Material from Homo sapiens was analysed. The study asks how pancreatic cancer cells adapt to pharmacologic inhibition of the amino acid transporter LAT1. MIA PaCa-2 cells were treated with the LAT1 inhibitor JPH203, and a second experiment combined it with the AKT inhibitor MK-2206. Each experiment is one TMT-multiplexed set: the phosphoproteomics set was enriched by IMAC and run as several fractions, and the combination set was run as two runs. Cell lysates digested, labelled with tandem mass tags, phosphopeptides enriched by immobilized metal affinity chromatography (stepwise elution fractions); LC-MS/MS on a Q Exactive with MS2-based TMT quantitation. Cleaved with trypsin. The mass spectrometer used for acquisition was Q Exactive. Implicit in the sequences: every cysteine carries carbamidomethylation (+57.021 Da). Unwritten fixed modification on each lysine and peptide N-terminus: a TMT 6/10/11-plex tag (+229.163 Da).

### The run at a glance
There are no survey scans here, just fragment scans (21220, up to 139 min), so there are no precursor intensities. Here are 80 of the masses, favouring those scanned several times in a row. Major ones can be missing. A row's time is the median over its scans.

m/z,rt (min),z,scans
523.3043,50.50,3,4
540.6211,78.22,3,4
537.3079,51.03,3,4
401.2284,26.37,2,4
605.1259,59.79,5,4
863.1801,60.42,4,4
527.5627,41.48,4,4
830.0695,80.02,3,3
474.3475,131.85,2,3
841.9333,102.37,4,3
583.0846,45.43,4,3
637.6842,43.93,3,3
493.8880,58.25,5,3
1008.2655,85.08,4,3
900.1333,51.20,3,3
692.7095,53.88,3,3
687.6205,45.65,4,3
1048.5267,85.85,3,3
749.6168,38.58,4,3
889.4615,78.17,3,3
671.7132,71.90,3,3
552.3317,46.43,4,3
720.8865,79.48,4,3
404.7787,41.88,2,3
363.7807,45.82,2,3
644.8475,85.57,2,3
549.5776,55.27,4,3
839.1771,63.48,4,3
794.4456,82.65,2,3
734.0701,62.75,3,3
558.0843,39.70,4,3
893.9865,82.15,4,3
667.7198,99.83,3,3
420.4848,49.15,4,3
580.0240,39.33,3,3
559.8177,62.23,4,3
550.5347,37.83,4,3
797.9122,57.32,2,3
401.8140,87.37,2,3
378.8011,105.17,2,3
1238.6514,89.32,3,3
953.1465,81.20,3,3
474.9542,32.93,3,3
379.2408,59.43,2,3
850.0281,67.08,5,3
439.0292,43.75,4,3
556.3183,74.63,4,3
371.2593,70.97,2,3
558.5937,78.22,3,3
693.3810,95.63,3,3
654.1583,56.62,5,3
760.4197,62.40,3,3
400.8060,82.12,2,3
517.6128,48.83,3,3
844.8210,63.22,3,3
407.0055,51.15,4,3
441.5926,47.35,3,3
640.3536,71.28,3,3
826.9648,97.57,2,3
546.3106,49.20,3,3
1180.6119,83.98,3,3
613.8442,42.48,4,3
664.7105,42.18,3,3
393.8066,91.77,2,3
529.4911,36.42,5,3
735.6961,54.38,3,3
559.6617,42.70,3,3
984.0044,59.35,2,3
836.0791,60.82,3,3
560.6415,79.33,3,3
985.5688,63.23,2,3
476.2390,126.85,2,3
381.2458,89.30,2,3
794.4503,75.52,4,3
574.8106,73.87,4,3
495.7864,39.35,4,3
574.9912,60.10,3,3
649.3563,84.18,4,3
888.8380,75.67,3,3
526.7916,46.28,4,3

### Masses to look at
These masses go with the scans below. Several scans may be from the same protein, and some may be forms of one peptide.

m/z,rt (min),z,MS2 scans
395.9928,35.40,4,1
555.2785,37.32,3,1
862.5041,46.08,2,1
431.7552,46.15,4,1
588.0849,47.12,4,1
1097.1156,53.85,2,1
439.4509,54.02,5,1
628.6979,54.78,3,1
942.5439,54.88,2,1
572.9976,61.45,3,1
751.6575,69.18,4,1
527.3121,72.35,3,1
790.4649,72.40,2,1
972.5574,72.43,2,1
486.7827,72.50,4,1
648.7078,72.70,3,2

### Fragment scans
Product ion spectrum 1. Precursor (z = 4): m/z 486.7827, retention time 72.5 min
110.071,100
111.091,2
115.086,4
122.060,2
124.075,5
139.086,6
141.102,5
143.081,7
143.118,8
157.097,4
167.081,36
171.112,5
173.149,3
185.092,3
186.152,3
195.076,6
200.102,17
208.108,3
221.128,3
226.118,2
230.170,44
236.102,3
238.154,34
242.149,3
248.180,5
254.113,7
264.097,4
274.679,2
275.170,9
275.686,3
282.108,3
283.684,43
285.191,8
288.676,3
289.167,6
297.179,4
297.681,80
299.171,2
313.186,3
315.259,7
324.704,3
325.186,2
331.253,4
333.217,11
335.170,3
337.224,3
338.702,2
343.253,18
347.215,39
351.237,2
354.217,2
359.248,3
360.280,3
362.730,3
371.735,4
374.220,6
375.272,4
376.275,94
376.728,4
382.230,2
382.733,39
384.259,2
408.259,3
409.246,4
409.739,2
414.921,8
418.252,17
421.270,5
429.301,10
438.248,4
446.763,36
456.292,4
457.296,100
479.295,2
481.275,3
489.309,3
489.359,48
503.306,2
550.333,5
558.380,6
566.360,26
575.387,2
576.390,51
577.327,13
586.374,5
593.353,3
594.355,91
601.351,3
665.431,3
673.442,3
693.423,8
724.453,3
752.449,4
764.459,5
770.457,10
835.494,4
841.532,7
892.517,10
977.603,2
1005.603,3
Interpretation: LNHVAAGLVS(ph)PSLK 0.99
Protein: Serine/arginine-rich splicing factor 11 (SRSF11, Q05519)
Annotation:
- 376.275: y1
- 489.359: y2
- 576.390: y3
- 673.442: y4
- 337.224: y4++
- 343.253: b1
- 457.296: b2
- 594.355: b3
- 297.681: b3++
- 693.423: b4
- 347.215: b4++
- 764.459: b5
- 382.733: b5++
- 835.494: b6
- 418.252: b6++
- 892.517: b7
- 446.763: b7++
- 1005.603: b8
- 503.306: b8++
- 359.248: y1-NH3
- 558.380: y3-H2O
- 371.735: y5-H3PO4++
- 841.532: y6-H3PO4
- 421.270: y6-H3PO4++
- 752.449: y13-H3PO4++
- 577.327: b3-NH3
- 288.676: b3-H2O++
- 289.167: b3-NH3++
- 338.702: b4-NH3++
- 374.220: b5-NH3++
- 409.246: b6-H2O++
- 409.739: b6-NH3++
- 438.248: b7-NH3++
- 315.259: a1
- 429.301: a2
- 566.360: a3
- 665.431: a4
- 977.603: a8
- 115.086: internal-AA-CO
- 143.081: internal-AA
- 143.118: internal-VA-CO
- 157.097: internal-PS-CO
- 167.081: internal-PS-H2O
- 171.112: internal-VA
- 185.092: internal-PS
- 200.102: internal-AAG
- 242.149: internal-VAA
- 299.171: internal-VAAG
- 313.186: internal-AAGL
- 110.071: imm H
- 230.170: intact tag

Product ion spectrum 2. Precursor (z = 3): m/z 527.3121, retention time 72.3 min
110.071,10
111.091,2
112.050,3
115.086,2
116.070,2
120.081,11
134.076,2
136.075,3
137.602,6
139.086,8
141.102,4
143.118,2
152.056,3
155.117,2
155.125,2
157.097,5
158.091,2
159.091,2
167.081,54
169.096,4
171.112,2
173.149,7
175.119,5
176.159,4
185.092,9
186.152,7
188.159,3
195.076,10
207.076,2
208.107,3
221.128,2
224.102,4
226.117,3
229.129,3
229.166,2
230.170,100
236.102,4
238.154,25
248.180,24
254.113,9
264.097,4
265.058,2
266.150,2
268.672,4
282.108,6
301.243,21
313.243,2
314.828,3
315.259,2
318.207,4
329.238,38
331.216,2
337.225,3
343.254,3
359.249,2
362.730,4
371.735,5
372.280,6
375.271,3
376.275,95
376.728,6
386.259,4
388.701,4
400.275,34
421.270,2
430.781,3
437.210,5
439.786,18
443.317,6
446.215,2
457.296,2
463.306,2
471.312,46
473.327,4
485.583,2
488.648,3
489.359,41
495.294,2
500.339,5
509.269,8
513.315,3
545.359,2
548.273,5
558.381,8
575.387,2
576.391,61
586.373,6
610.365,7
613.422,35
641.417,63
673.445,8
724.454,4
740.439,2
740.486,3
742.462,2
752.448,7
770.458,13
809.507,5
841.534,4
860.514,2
Relative to scan 1, the neutral mass is about 364.19 Da lighter. Shared peaks include scan 1's y1, y2, y3, y4 and y4++. Moved by the same mass: scan 1's b4 to 329.238 (b1 here), b5 to 400.275 (b2 here), b6 to 471.312 (b3 here), b8 to 641.417 (b5 here).
Interpretation: VAAGLVS(ph)PSLK 0.99
Protein: Serine/arginine-rich splicing factor 11 (SRSF11, Q05519)
Annotation:
- 376.275: y1
- 489.359: y2
- 576.391: y3
- 673.445: y4
- 337.225: y4++
- 329.238: b1
- 400.275: b2
- 471.312: b3
- 641.417: b5
- 740.486: b6
- 359.249: y1-NH3
- 558.381: y3-H2O
- 742.462: y5-H3PO4
- 371.735: y5-H3PO4++
- 841.534: y6-H3PO4
- 421.270: y6-H3PO4++
- 809.507: b7-H3PO4
- 301.243: a1
- 372.280: a2
- 443.317: a3
- 613.422: a5
- 143.118: internal-GL-CO
- 157.097: internal-PS-CO
- 167.081: internal-PS-H2O
- 171.112: internal-GL
- 185.092: internal-PS
- 265.058: internal-S(ph)P
- 230.170: intact tag

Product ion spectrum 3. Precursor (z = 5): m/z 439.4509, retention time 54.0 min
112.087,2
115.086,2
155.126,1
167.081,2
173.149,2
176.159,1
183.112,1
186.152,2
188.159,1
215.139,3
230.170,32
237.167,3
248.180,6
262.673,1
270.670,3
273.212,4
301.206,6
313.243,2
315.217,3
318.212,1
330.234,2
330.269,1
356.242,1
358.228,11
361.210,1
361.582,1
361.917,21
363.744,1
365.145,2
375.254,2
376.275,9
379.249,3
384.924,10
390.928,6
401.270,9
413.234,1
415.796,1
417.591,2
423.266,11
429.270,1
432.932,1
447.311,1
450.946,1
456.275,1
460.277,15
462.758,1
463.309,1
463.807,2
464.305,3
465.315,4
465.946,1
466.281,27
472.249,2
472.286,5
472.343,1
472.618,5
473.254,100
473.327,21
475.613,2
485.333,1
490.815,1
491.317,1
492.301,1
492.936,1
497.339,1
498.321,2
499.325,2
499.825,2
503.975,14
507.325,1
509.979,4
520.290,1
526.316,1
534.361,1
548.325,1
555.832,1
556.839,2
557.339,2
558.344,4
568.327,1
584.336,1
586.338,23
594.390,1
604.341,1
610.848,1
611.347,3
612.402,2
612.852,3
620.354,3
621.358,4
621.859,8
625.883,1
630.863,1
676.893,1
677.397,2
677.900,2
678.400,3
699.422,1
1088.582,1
Interpretation: AGDLLEDS(ph)PKRPK 0.99
Protein: Hepatoma-derived growth factor (HDGF, P51858)
Annotation:
- 376.275: y1
- 473.327: y2
- 237.167: y2++
- 315.217: y3++
- 361.917: y5+++
- 301.206: b1
- 358.228: b2
- 473.254: b3
- 586.338: b4
- 699.422: b5
- 612.402: y3-NH3
- 485.333: y4-NH3++
- 568.327: b4-H2O
- 273.212: a1
- 330.234: a2
- 558.344: a4
- 112.087: imm R-NH3
- 230.170: intact tag

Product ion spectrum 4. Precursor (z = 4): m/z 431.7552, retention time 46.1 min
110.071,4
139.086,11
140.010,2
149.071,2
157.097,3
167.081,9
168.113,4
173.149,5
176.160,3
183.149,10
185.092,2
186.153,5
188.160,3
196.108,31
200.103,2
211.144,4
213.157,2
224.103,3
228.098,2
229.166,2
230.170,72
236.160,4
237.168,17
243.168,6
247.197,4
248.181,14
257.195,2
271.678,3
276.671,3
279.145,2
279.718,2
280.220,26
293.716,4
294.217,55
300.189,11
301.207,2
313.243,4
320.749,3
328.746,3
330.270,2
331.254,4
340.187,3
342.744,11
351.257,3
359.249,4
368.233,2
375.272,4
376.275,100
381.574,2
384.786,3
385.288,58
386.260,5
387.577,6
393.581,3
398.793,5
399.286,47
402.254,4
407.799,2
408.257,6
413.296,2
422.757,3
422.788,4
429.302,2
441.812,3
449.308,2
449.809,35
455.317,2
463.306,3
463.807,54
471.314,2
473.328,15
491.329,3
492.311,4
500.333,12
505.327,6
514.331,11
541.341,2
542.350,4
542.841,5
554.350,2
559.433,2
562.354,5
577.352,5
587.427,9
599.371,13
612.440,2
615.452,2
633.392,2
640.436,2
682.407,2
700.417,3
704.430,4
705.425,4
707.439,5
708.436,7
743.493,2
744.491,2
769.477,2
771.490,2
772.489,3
Interpretation: KPIETGS(ph)PK 0.99
Protein: Serine/arginine-rich splicing factor 11 (SRSF11, Q05519)
Annotation:
- 376.275: y1
- 473.328: y2
- 237.168: y2++
- 587.427: b1
- 294.217: b1++
- 342.744: b2++
- 399.286: b3++
- 463.807: b4++
- 514.331: b5++
- 542.841: b6++
- 359.249: y1-NH3
- 455.317: y2-H2O
- 542.350: y3-H3PO4
- 271.678: y3-H3PO4++
- 599.371: y4-H3PO4
- 300.189: y4-H3PO4++
- 700.417: y5-H3PO4
- 505.327: b5-H2O++
- 577.352: b7-H3PO4++
- 559.433: a1
- 183.149: internal-PI-CO
- 211.144: internal-PI
- 340.187: internal-PIE
- 230.170: intact tag

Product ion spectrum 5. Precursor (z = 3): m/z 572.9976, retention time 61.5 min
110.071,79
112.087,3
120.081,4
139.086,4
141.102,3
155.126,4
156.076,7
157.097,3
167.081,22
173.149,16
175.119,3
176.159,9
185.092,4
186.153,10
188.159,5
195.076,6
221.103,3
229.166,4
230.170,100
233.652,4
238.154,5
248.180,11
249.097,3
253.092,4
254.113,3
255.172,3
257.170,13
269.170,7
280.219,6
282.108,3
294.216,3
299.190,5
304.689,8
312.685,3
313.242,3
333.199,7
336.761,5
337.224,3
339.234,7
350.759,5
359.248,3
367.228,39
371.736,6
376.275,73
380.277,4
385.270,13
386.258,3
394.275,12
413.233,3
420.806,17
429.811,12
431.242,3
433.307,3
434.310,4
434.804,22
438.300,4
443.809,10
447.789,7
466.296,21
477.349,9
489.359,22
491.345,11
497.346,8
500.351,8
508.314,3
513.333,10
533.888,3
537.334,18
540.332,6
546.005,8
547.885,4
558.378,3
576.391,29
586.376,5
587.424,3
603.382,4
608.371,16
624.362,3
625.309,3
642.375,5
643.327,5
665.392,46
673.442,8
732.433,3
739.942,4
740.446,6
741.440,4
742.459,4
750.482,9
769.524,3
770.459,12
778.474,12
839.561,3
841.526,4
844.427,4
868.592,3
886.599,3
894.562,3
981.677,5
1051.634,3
Relative to scan 2, the neutral mass is about 137.06 Da heavier. Shared peaks include that scan's y1, y2, y3, y4 and y4++. Moved by the same mass: scan 2's b1 to 466.296 (b2 here), b2 to 537.334 (b3 here), b3 to 608.371 (b4 here), b5 to 778.474 (b6 here).
Interpretation: HVAAGLVS(ph)PSLK 0.99
Protein: Serine/arginine-rich splicing factor 11 (SRSF11, Q05519)
Annotation:
- 376.275: y1
- 489.359: y2
- 576.391: y3
- 673.442: y4
- 337.224: y4++
- 367.228: b1
- 466.296: b2
- 233.652: b2++
- 537.334: b3
- 269.170: b3++
- 608.371: b4
- 304.689: b4++
- 665.392: b5
- 333.199: b5++
- 778.474: b6
- 359.248: y1-NH3
- 558.378: y3-H2O
- 742.459: y5-H3PO4
- 371.736: y5-H3PO4++
- 841.526: y6-H3PO4
- 339.234: a1
- 438.300: a2
- 750.482: a6
- 157.097: internal-PS-CO
- 167.081: internal-PS-H2O
- 185.092: internal-PS
- 110.071: imm H
- 230.170: intact tag

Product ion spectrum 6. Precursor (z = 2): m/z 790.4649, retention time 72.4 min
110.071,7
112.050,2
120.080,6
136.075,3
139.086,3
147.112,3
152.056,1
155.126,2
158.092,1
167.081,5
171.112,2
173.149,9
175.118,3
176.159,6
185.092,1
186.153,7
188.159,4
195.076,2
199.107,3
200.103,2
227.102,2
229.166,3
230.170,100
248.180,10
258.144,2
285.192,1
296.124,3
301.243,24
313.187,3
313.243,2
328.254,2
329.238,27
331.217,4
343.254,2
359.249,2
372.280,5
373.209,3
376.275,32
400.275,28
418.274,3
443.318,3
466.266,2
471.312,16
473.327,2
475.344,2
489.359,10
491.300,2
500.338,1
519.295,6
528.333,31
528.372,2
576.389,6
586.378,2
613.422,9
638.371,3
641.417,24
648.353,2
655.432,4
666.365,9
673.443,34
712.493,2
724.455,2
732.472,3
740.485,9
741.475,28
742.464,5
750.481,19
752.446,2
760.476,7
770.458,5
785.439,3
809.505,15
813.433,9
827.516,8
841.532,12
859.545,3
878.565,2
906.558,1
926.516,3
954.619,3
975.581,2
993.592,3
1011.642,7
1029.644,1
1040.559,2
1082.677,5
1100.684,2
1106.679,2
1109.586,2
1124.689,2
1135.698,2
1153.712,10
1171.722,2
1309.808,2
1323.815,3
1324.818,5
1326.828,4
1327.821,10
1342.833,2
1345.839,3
Same neutral mass as scan 2, at another charge and at about the same time. Shared peaks include that scan's b2, b3, b5, b6, y1, y2, y3 and y4.
Interpretation: VAAGLVS(ph)PSLK 0.99
Protein: Serine/arginine-rich splicing factor 11 (SRSF11, Q05519)
Annotation:
- 376.275: y1
- 489.359: y2
- 576.389: y3
- 673.443: y4
- 329.238: b1
- 400.275: b2
- 471.312: b3
- 528.333: b4
- 641.417: b5
- 740.485: b6
- 359.249: y1-NH3
- 655.432: y4-H2O
- 742.464: y5-H3PO4
- 841.532: y6-H3PO4
- 954.619: y7-H3PO4
- 1011.642: y8-H3PO4
- 1082.677: y9-H3PO4
- 1153.712: y10-H3PO4
- 809.505: b7-H3PO4
- 906.558: b8-H3PO4
- 993.592: b9-H3PO4
- 1106.679: b10-H3PO4
- 301.243: a1
- 372.280: a2
- 443.318: a3
- 500.338: a4
- 613.422: a5
- 712.493: a6
- 741.475: parent-H3PO4++
- 167.081: internal-PS-H2O
- 171.112: internal-GL
- 185.092: internal-PS
- 200.103: internal-AAG
- 313.187: internal-AAGL
- 230.170: intact tag

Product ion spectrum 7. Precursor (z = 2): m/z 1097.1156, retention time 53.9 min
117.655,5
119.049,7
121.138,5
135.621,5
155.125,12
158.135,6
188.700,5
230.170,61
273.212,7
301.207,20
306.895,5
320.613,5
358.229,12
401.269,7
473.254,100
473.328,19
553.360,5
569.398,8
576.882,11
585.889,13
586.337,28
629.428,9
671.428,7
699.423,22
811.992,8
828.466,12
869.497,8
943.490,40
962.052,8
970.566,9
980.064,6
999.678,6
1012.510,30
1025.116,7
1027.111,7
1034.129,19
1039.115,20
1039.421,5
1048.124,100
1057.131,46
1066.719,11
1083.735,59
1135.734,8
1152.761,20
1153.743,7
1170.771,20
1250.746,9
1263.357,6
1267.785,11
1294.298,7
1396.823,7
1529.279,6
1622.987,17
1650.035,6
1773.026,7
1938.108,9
The same neutral mass as scan 3, at another charge and at about the same time. The peaks in common include that scan's b1, b2, b3, b4, b5 and y2.
Interpretation: AGDLLEDS(ph)PKRPK 0.99
Protein: Hepatoma-derived growth factor (HDGF, P51858)
Annotation:
- 473.328: y2
- 629.428: y3
- 1083.735: y5
- 1250.746: y6
- 301.207: b1
- 358.229: b2
- 473.254: b3
- 586.337: b4
- 699.423: b5
- 828.466: b6
- 943.490: b7
- 1066.719: y5-NH3
- 1152.761: y6-H3PO4
- 576.882: y6-H3PO4++
- 1267.785: y7-H3PO4
- 1396.823: y8-H3PO4
- 1622.987: y10-H3PO4
- 1012.510: b8-H3PO4
- 273.212: a1
- 671.428: a5
- 1048.124: parent-H3PO4++
- 230.170: intact tag

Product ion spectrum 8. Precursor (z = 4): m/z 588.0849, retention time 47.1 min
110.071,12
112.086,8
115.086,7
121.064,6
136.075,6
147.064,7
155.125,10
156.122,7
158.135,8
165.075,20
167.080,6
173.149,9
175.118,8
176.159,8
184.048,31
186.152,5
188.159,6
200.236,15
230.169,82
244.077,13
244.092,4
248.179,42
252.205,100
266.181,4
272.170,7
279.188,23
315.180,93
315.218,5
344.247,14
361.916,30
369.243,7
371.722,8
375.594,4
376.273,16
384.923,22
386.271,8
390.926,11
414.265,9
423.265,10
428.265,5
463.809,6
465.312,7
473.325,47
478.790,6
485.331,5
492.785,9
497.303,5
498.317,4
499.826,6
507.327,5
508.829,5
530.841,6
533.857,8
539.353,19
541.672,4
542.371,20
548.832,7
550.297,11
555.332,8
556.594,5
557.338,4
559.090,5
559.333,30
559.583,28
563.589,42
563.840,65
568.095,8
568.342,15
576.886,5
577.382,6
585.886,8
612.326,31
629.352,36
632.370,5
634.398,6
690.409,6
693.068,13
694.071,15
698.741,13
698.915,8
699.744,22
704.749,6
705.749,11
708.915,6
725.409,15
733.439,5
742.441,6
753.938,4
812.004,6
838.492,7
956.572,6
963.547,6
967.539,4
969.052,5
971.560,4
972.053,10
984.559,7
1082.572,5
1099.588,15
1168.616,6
Against scan 3, the neutral mass is about 156.09 Da heavier. Recurring here: that scan's y1, y2, y3++ and y5+++. Moved by the same mass: scan 3's b3 to 629.352 (b4 here), b4 to 742.441 (b5 here).
Interpretation: RAGDLLEDS(ph)PKRPK 0.99
Protein: Hepatoma-derived growth factor (HDGF, P51858)
Annotation:
- 376.273: y1
- 473.325: y2
- 315.218: y3++
- 542.371: y5++
- 361.916: y5+++
- 386.271: b1
- 629.352: b4
- 315.180: b4++
- 742.441: b5
- 371.722: b5++
- 428.265: b6++
- 984.559: b7
- 492.785: b7++
- 1099.588: b8
- 550.297: b8++
- 485.331: y4-NH3++
- 533.857: y5-NH3++
- 576.886: y6-H3PO4++
- 634.398: y7-H3PO4++
- 698.915: y8-H3PO4++
- 812.004: y10-H3PO4++
- 497.303: b3-NH3
- 612.326: b4-NH3
- 725.409: b5-NH3
- 838.492: b6-NH3
- 967.539: b7-NH3
- 1168.616: b9-H3PO4
- 956.572: a7
- 563.589: parent-H3PO4++++
- 244.092: internal-AGD
- 112.086: imm R-NH3
- 230.169: intact tag
- 563.840: parent-H3PO4++++ isotope

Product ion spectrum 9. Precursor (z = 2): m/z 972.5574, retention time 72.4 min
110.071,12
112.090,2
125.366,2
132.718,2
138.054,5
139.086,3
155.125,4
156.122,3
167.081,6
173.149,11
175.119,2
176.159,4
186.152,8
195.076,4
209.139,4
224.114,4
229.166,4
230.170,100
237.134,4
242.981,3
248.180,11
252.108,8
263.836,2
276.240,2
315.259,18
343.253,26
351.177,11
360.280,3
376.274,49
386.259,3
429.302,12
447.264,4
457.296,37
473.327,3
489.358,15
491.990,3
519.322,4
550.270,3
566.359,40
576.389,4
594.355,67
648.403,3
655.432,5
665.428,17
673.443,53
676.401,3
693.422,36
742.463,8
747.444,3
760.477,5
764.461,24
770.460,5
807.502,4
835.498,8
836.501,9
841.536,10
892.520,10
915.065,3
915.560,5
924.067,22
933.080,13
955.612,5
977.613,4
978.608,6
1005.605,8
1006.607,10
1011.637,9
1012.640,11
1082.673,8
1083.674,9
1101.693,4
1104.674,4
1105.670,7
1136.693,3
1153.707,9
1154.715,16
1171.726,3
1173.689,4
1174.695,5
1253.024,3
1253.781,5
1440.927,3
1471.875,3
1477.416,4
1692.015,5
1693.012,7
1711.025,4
The same neutral mass as scan 1, in a different charge state and at about the same time. The peaks in common include that scan's b5, b6, b7, b8, y1, y2, y3 and y4.
Interpretation: LNHVAAGLVS(ph)PSLK 0.99
Protein: Serine/arginine-rich splicing factor 11 (SRSF11, Q05519)
Annotation:
- 376.274: y1
- 489.358: y2
- 576.389: y3
- 673.443: y4
- 343.253: b1
- 457.296: b2
- 594.355: b3
- 693.422: b4
- 764.461: b5
- 835.498: b6
- 892.520: b7
- 1005.605: b8
- 1104.674: b9
- 655.432: y4-H2O
- 742.463: y5-H3PO4
- 841.536: y6-H3PO4
- 1011.637: y8-H3PO4
- 1082.673: y9-H3PO4
- 1153.707: y10-H3PO4
- 676.401: b4-NH3
- 1173.689: b10-H3PO4
- 315.259: a1
- 429.302: a2
- 566.359: a3
- 665.428: a4
- 807.502: a6
- 977.613: a8
- 209.139: internal-HV-CO
- 224.114: internal-NH-CO
- 237.134: internal-HV
- 252.108: internal-NH
- 351.177: internal-NHV
- 110.071: imm H
- 230.170: intact tag
- 836.501: b6 isotope
- 1006.607: b8 isotope
- 1012.640: y8-H3PO4 isotope
- 1083.674: y9-H3PO4 isotope
- 1174.695: b10-H3PO4 isotope

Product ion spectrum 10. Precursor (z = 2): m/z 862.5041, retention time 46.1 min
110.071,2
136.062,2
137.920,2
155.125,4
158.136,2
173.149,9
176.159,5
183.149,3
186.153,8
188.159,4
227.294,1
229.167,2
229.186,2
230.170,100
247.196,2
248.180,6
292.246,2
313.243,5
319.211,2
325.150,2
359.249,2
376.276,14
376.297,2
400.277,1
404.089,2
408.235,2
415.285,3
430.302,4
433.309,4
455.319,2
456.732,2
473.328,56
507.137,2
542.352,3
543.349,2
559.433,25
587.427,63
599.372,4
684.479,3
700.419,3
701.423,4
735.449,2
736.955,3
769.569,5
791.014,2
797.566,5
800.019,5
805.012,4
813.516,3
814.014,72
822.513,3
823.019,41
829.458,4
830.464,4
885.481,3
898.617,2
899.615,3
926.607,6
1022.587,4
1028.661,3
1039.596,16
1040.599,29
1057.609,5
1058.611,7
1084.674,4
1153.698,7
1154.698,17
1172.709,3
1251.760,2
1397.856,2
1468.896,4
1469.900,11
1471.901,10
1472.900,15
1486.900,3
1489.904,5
Same neutral mass as scan 4, at another charge and at about the same time. Shared peaks include that scan's b1, y1 and y2.
Interpretation: KPIETGS(ph)PK 0.99
Protein: Serine/arginine-rich splicing factor 11 (SRSF11, Q05519)
Annotation:
- 376.276: y1
- 473.328: y2
- 587.427: b1
- 684.479: b2
- 797.566: b3
- 926.607: b4
- 1084.674: b6
- 359.249: y1-NH3
- 455.319: y2-H2O
- 542.352: y3-H3PO4
- 599.372: y4-H3PO4
- 700.419: y5-H3PO4
- 829.458: y6-H3PO4
- 1039.596: y8-H3PO4
- 1153.698: b7-H3PO4
- 559.433: a1
- 769.569: a3
- 898.617: a4
- 813.516: parent-H3PO4++
- 230.170: intact tag

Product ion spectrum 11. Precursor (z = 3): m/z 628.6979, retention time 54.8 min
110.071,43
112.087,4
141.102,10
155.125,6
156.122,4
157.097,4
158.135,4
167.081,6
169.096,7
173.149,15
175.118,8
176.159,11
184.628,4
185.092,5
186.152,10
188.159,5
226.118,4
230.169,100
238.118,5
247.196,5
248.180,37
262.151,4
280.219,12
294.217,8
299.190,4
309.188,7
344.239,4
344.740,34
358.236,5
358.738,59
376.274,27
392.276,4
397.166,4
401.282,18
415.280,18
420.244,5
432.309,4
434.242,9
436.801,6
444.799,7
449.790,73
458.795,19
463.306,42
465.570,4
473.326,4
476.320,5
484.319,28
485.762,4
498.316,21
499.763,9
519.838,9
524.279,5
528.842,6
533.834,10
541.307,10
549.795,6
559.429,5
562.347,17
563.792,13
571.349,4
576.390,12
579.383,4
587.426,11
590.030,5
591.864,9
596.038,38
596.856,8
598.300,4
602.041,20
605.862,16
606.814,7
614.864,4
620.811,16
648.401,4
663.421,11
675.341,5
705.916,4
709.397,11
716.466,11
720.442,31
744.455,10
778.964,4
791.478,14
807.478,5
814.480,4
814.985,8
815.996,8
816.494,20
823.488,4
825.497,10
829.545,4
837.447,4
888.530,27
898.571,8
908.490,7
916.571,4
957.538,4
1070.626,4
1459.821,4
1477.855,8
Interpretation: KELS(ph)PAGSISK 0.99
Protein: Poly(A)-specific ribonuclease PARN (PARN, O95453)
Annotation:
- 376.274: y1
- 463.306: y2
- 576.390: y3
- 663.421: y4
- 720.442: y5
- 791.478: y6
- 888.530: y7
- 587.426: b1
- 294.217: b1++
- 716.466: b2
- 358.738: b2++
- 829.545: b3
- 415.280: b3++
- 898.571: b4-H3PO4
- 449.790: b4-H3PO4++
- 498.316: b5-H3PO4++
- 533.834: b6-H3PO4++
- 562.347: b7-H3PO4++
- 605.862: b8-H3PO4++
- 705.916: b10-H3PO4++
- 559.429: a1
- 596.038: parent-H3PO4+++
- 226.118: internal-PAG
- 230.169: intact tag

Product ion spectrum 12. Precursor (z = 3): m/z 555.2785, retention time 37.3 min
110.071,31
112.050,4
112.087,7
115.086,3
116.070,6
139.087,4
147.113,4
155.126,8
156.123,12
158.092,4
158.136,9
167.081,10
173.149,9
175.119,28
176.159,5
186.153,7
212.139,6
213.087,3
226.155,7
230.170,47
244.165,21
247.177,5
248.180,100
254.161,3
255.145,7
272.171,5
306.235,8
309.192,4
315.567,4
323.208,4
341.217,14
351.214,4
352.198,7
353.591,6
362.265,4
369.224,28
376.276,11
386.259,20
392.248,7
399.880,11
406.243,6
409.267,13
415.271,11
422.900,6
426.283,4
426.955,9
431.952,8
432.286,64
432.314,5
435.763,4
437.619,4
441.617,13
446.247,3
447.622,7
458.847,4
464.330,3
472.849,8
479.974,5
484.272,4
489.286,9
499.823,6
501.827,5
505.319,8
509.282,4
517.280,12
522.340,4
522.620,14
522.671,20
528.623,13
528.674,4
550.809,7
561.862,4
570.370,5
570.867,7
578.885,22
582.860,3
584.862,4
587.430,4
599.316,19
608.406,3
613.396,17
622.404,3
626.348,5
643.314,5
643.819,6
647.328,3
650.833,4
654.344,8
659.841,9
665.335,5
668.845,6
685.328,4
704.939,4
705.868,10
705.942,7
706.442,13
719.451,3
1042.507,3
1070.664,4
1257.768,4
Interpretation: no reliable match

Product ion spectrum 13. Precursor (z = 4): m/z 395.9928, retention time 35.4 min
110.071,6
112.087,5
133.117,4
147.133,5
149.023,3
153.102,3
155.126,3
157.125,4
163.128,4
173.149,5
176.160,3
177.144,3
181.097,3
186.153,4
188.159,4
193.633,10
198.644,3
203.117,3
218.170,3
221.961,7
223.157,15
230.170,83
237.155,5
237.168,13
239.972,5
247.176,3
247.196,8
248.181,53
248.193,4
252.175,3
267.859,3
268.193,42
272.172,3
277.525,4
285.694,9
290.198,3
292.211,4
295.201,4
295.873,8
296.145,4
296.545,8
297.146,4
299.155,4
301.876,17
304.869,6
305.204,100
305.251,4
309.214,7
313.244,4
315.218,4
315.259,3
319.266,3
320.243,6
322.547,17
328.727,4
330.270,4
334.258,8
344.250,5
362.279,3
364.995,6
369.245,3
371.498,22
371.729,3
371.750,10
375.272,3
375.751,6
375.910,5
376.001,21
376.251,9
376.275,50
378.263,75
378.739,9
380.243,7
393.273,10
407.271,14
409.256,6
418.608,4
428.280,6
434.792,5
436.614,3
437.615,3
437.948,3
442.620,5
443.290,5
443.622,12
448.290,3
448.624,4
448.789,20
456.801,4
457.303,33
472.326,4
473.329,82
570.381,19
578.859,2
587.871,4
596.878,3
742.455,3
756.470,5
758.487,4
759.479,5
Interpretation: RSKT(ph)PPK 0.75; alternatively RS(ph)KTPPK 0.15
Protein: Serine/arginine-rich splicing factor 11 (SRSF11, Q05519)
Annotation (best match):
- 376.275: y1
- 473.329: y2
- 237.168: y2++
- 570.381: y3
- 285.694: y3++
- 237.155: b2++
- 277.525: b3+++
- 407.271: b3-NH3++
- 457.303: b4-H3PO4++
- 371.498: parent-H3PO4++++
- 112.087: imm R-NH3
- 230.170: intact tag
- 371.750: parent-H3PO4++++ isotope

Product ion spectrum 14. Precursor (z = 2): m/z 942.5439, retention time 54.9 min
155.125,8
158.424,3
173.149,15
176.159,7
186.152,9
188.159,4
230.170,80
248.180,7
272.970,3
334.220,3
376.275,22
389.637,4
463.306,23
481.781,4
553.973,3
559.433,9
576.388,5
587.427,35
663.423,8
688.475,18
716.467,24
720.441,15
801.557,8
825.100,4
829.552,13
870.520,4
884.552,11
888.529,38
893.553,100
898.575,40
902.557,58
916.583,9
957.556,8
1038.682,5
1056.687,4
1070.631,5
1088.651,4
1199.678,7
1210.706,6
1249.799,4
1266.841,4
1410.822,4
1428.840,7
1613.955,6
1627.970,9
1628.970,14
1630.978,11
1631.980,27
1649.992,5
Same neutral mass as scan 11, in a different charge state and at about the same time. The peaks in common include scan 11's b2, b3, y1, y2, y3, y4, y5 and y7.
Interpretation: KELS(ph)PAGSISK 0.99
Protein: Poly(A)-specific ribonuclease PARN (PARN, O95453)
Annotation:
- 376.275: y1
- 463.306: y2
- 576.388: y3
- 663.423: y4
- 720.441: y5
- 888.529: y7
- 587.427: b1
- 716.467: b2
- 829.552: b3
- 870.520: y7-H2O
- 957.556: y8-H3PO4
- 1070.631: y9-H3PO4
- 1199.678: y10-H3PO4
- 898.575: b4-H3PO4
- 1210.706: b8-H3PO4
- 1410.822: b10-H3PO4
- 559.433: a1
- 688.475: a2
- 801.557: a3
- 893.553: parent-H3PO4++
- 230.170: intact tag

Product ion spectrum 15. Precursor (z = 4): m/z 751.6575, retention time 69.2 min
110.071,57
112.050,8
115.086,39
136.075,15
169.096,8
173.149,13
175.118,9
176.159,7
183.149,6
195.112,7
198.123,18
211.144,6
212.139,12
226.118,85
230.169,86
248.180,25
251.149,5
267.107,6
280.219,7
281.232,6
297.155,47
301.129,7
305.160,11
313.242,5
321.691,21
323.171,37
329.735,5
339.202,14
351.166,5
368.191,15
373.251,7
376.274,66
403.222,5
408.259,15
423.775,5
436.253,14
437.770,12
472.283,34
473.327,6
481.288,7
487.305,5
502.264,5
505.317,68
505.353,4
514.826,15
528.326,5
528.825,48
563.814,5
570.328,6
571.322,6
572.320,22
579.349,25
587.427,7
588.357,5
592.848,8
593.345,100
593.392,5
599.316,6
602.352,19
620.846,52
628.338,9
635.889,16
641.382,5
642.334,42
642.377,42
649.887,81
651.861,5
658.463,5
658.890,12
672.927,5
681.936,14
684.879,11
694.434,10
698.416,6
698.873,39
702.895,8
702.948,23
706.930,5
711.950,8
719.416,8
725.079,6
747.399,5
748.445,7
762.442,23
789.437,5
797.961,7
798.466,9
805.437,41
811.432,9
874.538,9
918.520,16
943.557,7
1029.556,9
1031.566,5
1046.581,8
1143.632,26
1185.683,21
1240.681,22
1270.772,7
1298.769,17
Interpretation: AKSES(ph)LELPQAAPPQIYHEK 0.99
Protein: Josephin-1 (JOSD1, Q15040)
Annotation:
- 376.274: y1
- 505.317: y2
- 642.377: y3
- 321.691: y3++
- 805.437: y4
- 403.222: y4++
- 918.520: y5
- 1046.581: y6
- 1143.632: y7
- 572.320: y7++
- 1240.681: y8
- 620.846: y8++
- 658.463: b2
- 329.735: b2++
- 373.251: b3++
- 874.538: b4
- 437.770: b4++
- 642.334: b7++
- 698.873: b8++
- 747.399: b9++
- 811.432: b10++
- 487.305: y2-H2O
- 1029.556: y6-NH3
- 943.557: b5-H3PO4
- 472.283: b5-H3PO4++
- 528.825: b6-H3PO4++
- 1185.683: b7-H3PO4
- 593.345: b7-H3PO4++
- 1298.769: b8-H3PO4
- 649.887: b8-H3PO4++
- 698.416: b9-H3PO4++
- 762.442: b10-H3PO4++
- 797.961: b11-H3PO4++
- 169.096: internal-AP
- 183.149: internal-LP-CO
- 195.112: internal-PP
- 198.123: internal-PQ-CO
- 211.144: internal-LP
- 226.118: internal-PQ
- 267.107: internal-HE
- 297.155: internal-PQA
- 301.129: internal-YH
- 323.171: internal-PPQ
- 339.202: internal-LPQ
- 368.191: internal-PQAA
- 436.253: internal-PPQI
- 502.264: internal-PQIY
- 599.316: internal-PPQIY
- 110.071: imm H
- 136.075: imm Y
- 230.169: intact tag
- 798.466: b11-H3PO4++ isotope

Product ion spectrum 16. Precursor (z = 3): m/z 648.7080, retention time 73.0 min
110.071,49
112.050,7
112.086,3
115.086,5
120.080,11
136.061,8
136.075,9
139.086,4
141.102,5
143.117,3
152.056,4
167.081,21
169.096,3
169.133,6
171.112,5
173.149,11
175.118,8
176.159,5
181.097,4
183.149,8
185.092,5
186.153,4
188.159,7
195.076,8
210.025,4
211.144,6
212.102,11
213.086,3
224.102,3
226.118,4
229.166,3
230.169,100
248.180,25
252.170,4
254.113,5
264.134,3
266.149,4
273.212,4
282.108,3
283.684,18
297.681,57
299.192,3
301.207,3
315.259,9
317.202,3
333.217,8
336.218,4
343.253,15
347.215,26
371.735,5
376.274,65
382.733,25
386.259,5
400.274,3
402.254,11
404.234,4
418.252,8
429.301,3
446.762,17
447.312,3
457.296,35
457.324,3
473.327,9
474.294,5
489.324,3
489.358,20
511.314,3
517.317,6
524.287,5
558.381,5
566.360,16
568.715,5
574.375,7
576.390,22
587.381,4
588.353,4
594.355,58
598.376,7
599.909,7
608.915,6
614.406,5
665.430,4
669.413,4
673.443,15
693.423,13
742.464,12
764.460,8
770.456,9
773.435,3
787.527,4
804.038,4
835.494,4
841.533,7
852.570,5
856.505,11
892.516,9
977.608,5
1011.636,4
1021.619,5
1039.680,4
Same neutral mass as scan 1, in a different charge state and at about the same time. Recurring here: that scan's b6, b6++, b7, b7++, y1, y2, y3 and y4.
Interpretation: LNHVAAGLVS(ph)PSLK 0.99
Protein: Serine/arginine-rich splicing factor 11 (SRSF11, Q05519)
Annotation:
- 376.274: y1
- 489.358: y2
- 576.390: y3
- 673.443: y4
- 343.253: b1
- 457.296: b2
- 594.355: b3
- 297.681: b3++
- 693.423: b4
- 347.215: b4++
- 764.460: b5
- 382.733: b5++
- 835.494: b6
- 418.252: b6++
- 892.516: b7
- 446.762: b7++
- 558.381: y3-H2O
- 742.464: y5-H3PO4
- 371.735: y5-H3PO4++
- 841.533: y6-H3PO4
- 1011.636: y8-H3PO4
- 315.259: a1
- 429.301: a2
- 566.360: a3
- 665.430: a4
- 143.117: internal-VA-CO
- 167.081: internal-PS-H2O
- 171.112: internal-VA
- 185.092: internal-PS
- 110.071: imm H
- 230.169: intact tag

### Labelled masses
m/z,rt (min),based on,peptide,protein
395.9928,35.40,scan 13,RSKT(ph)PPK (site uncertain),SRSF11
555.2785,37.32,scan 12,unknown,-
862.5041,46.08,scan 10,KPIETGS(ph)PK,SRSF11
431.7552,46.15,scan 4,KPIETGS(ph)PK,SRSF11
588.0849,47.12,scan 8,RAGDLLEDS(ph)PKRPK,HDGF
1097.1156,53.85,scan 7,AGDLLEDS(ph)PKRPK,HDGF
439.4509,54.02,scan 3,AGDLLEDS(ph)PKRPK,HDGF
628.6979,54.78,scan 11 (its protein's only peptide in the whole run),KELS(ph)PAGSISK,PARN (rests on one peptide)
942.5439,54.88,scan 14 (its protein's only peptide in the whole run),KELS(ph)PAGSISK,PARN (rests on one peptide)
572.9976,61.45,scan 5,HVAAGLVS(ph)PSLK,SRSF11
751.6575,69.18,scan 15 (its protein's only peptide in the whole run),AKSES(ph)LELPQAAPPQIYHEK,JOSD1 (rests on one peptide)
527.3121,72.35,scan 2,VAAGLVS(ph)PSLK,SRSF11
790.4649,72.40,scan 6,VAAGLVS(ph)PSLK,SRSF11
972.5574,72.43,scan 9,LNHVAAGLVS(ph)PSLK,SRSF11
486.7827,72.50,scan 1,LNHVAAGLVS(ph)PSLK,SRSF11
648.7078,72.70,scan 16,LNHVAAGLVS(ph)PSLK,SRSF11

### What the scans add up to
- Scans 1, 2, 4, 5, 6, 9, 10, 13 and 16: 5 peptides of Serine/arginine-rich splicing factor 11 (SRSF11, Q05519). These scans cover residues 198-211, 322-328 and 443-451 of its 484 residues.
- Scans 3, 7 and 8: 2 peptides of Hepatoma-derived growth factor (HDGF, P51858). These scans cover residues 157-170 of its 240 residues.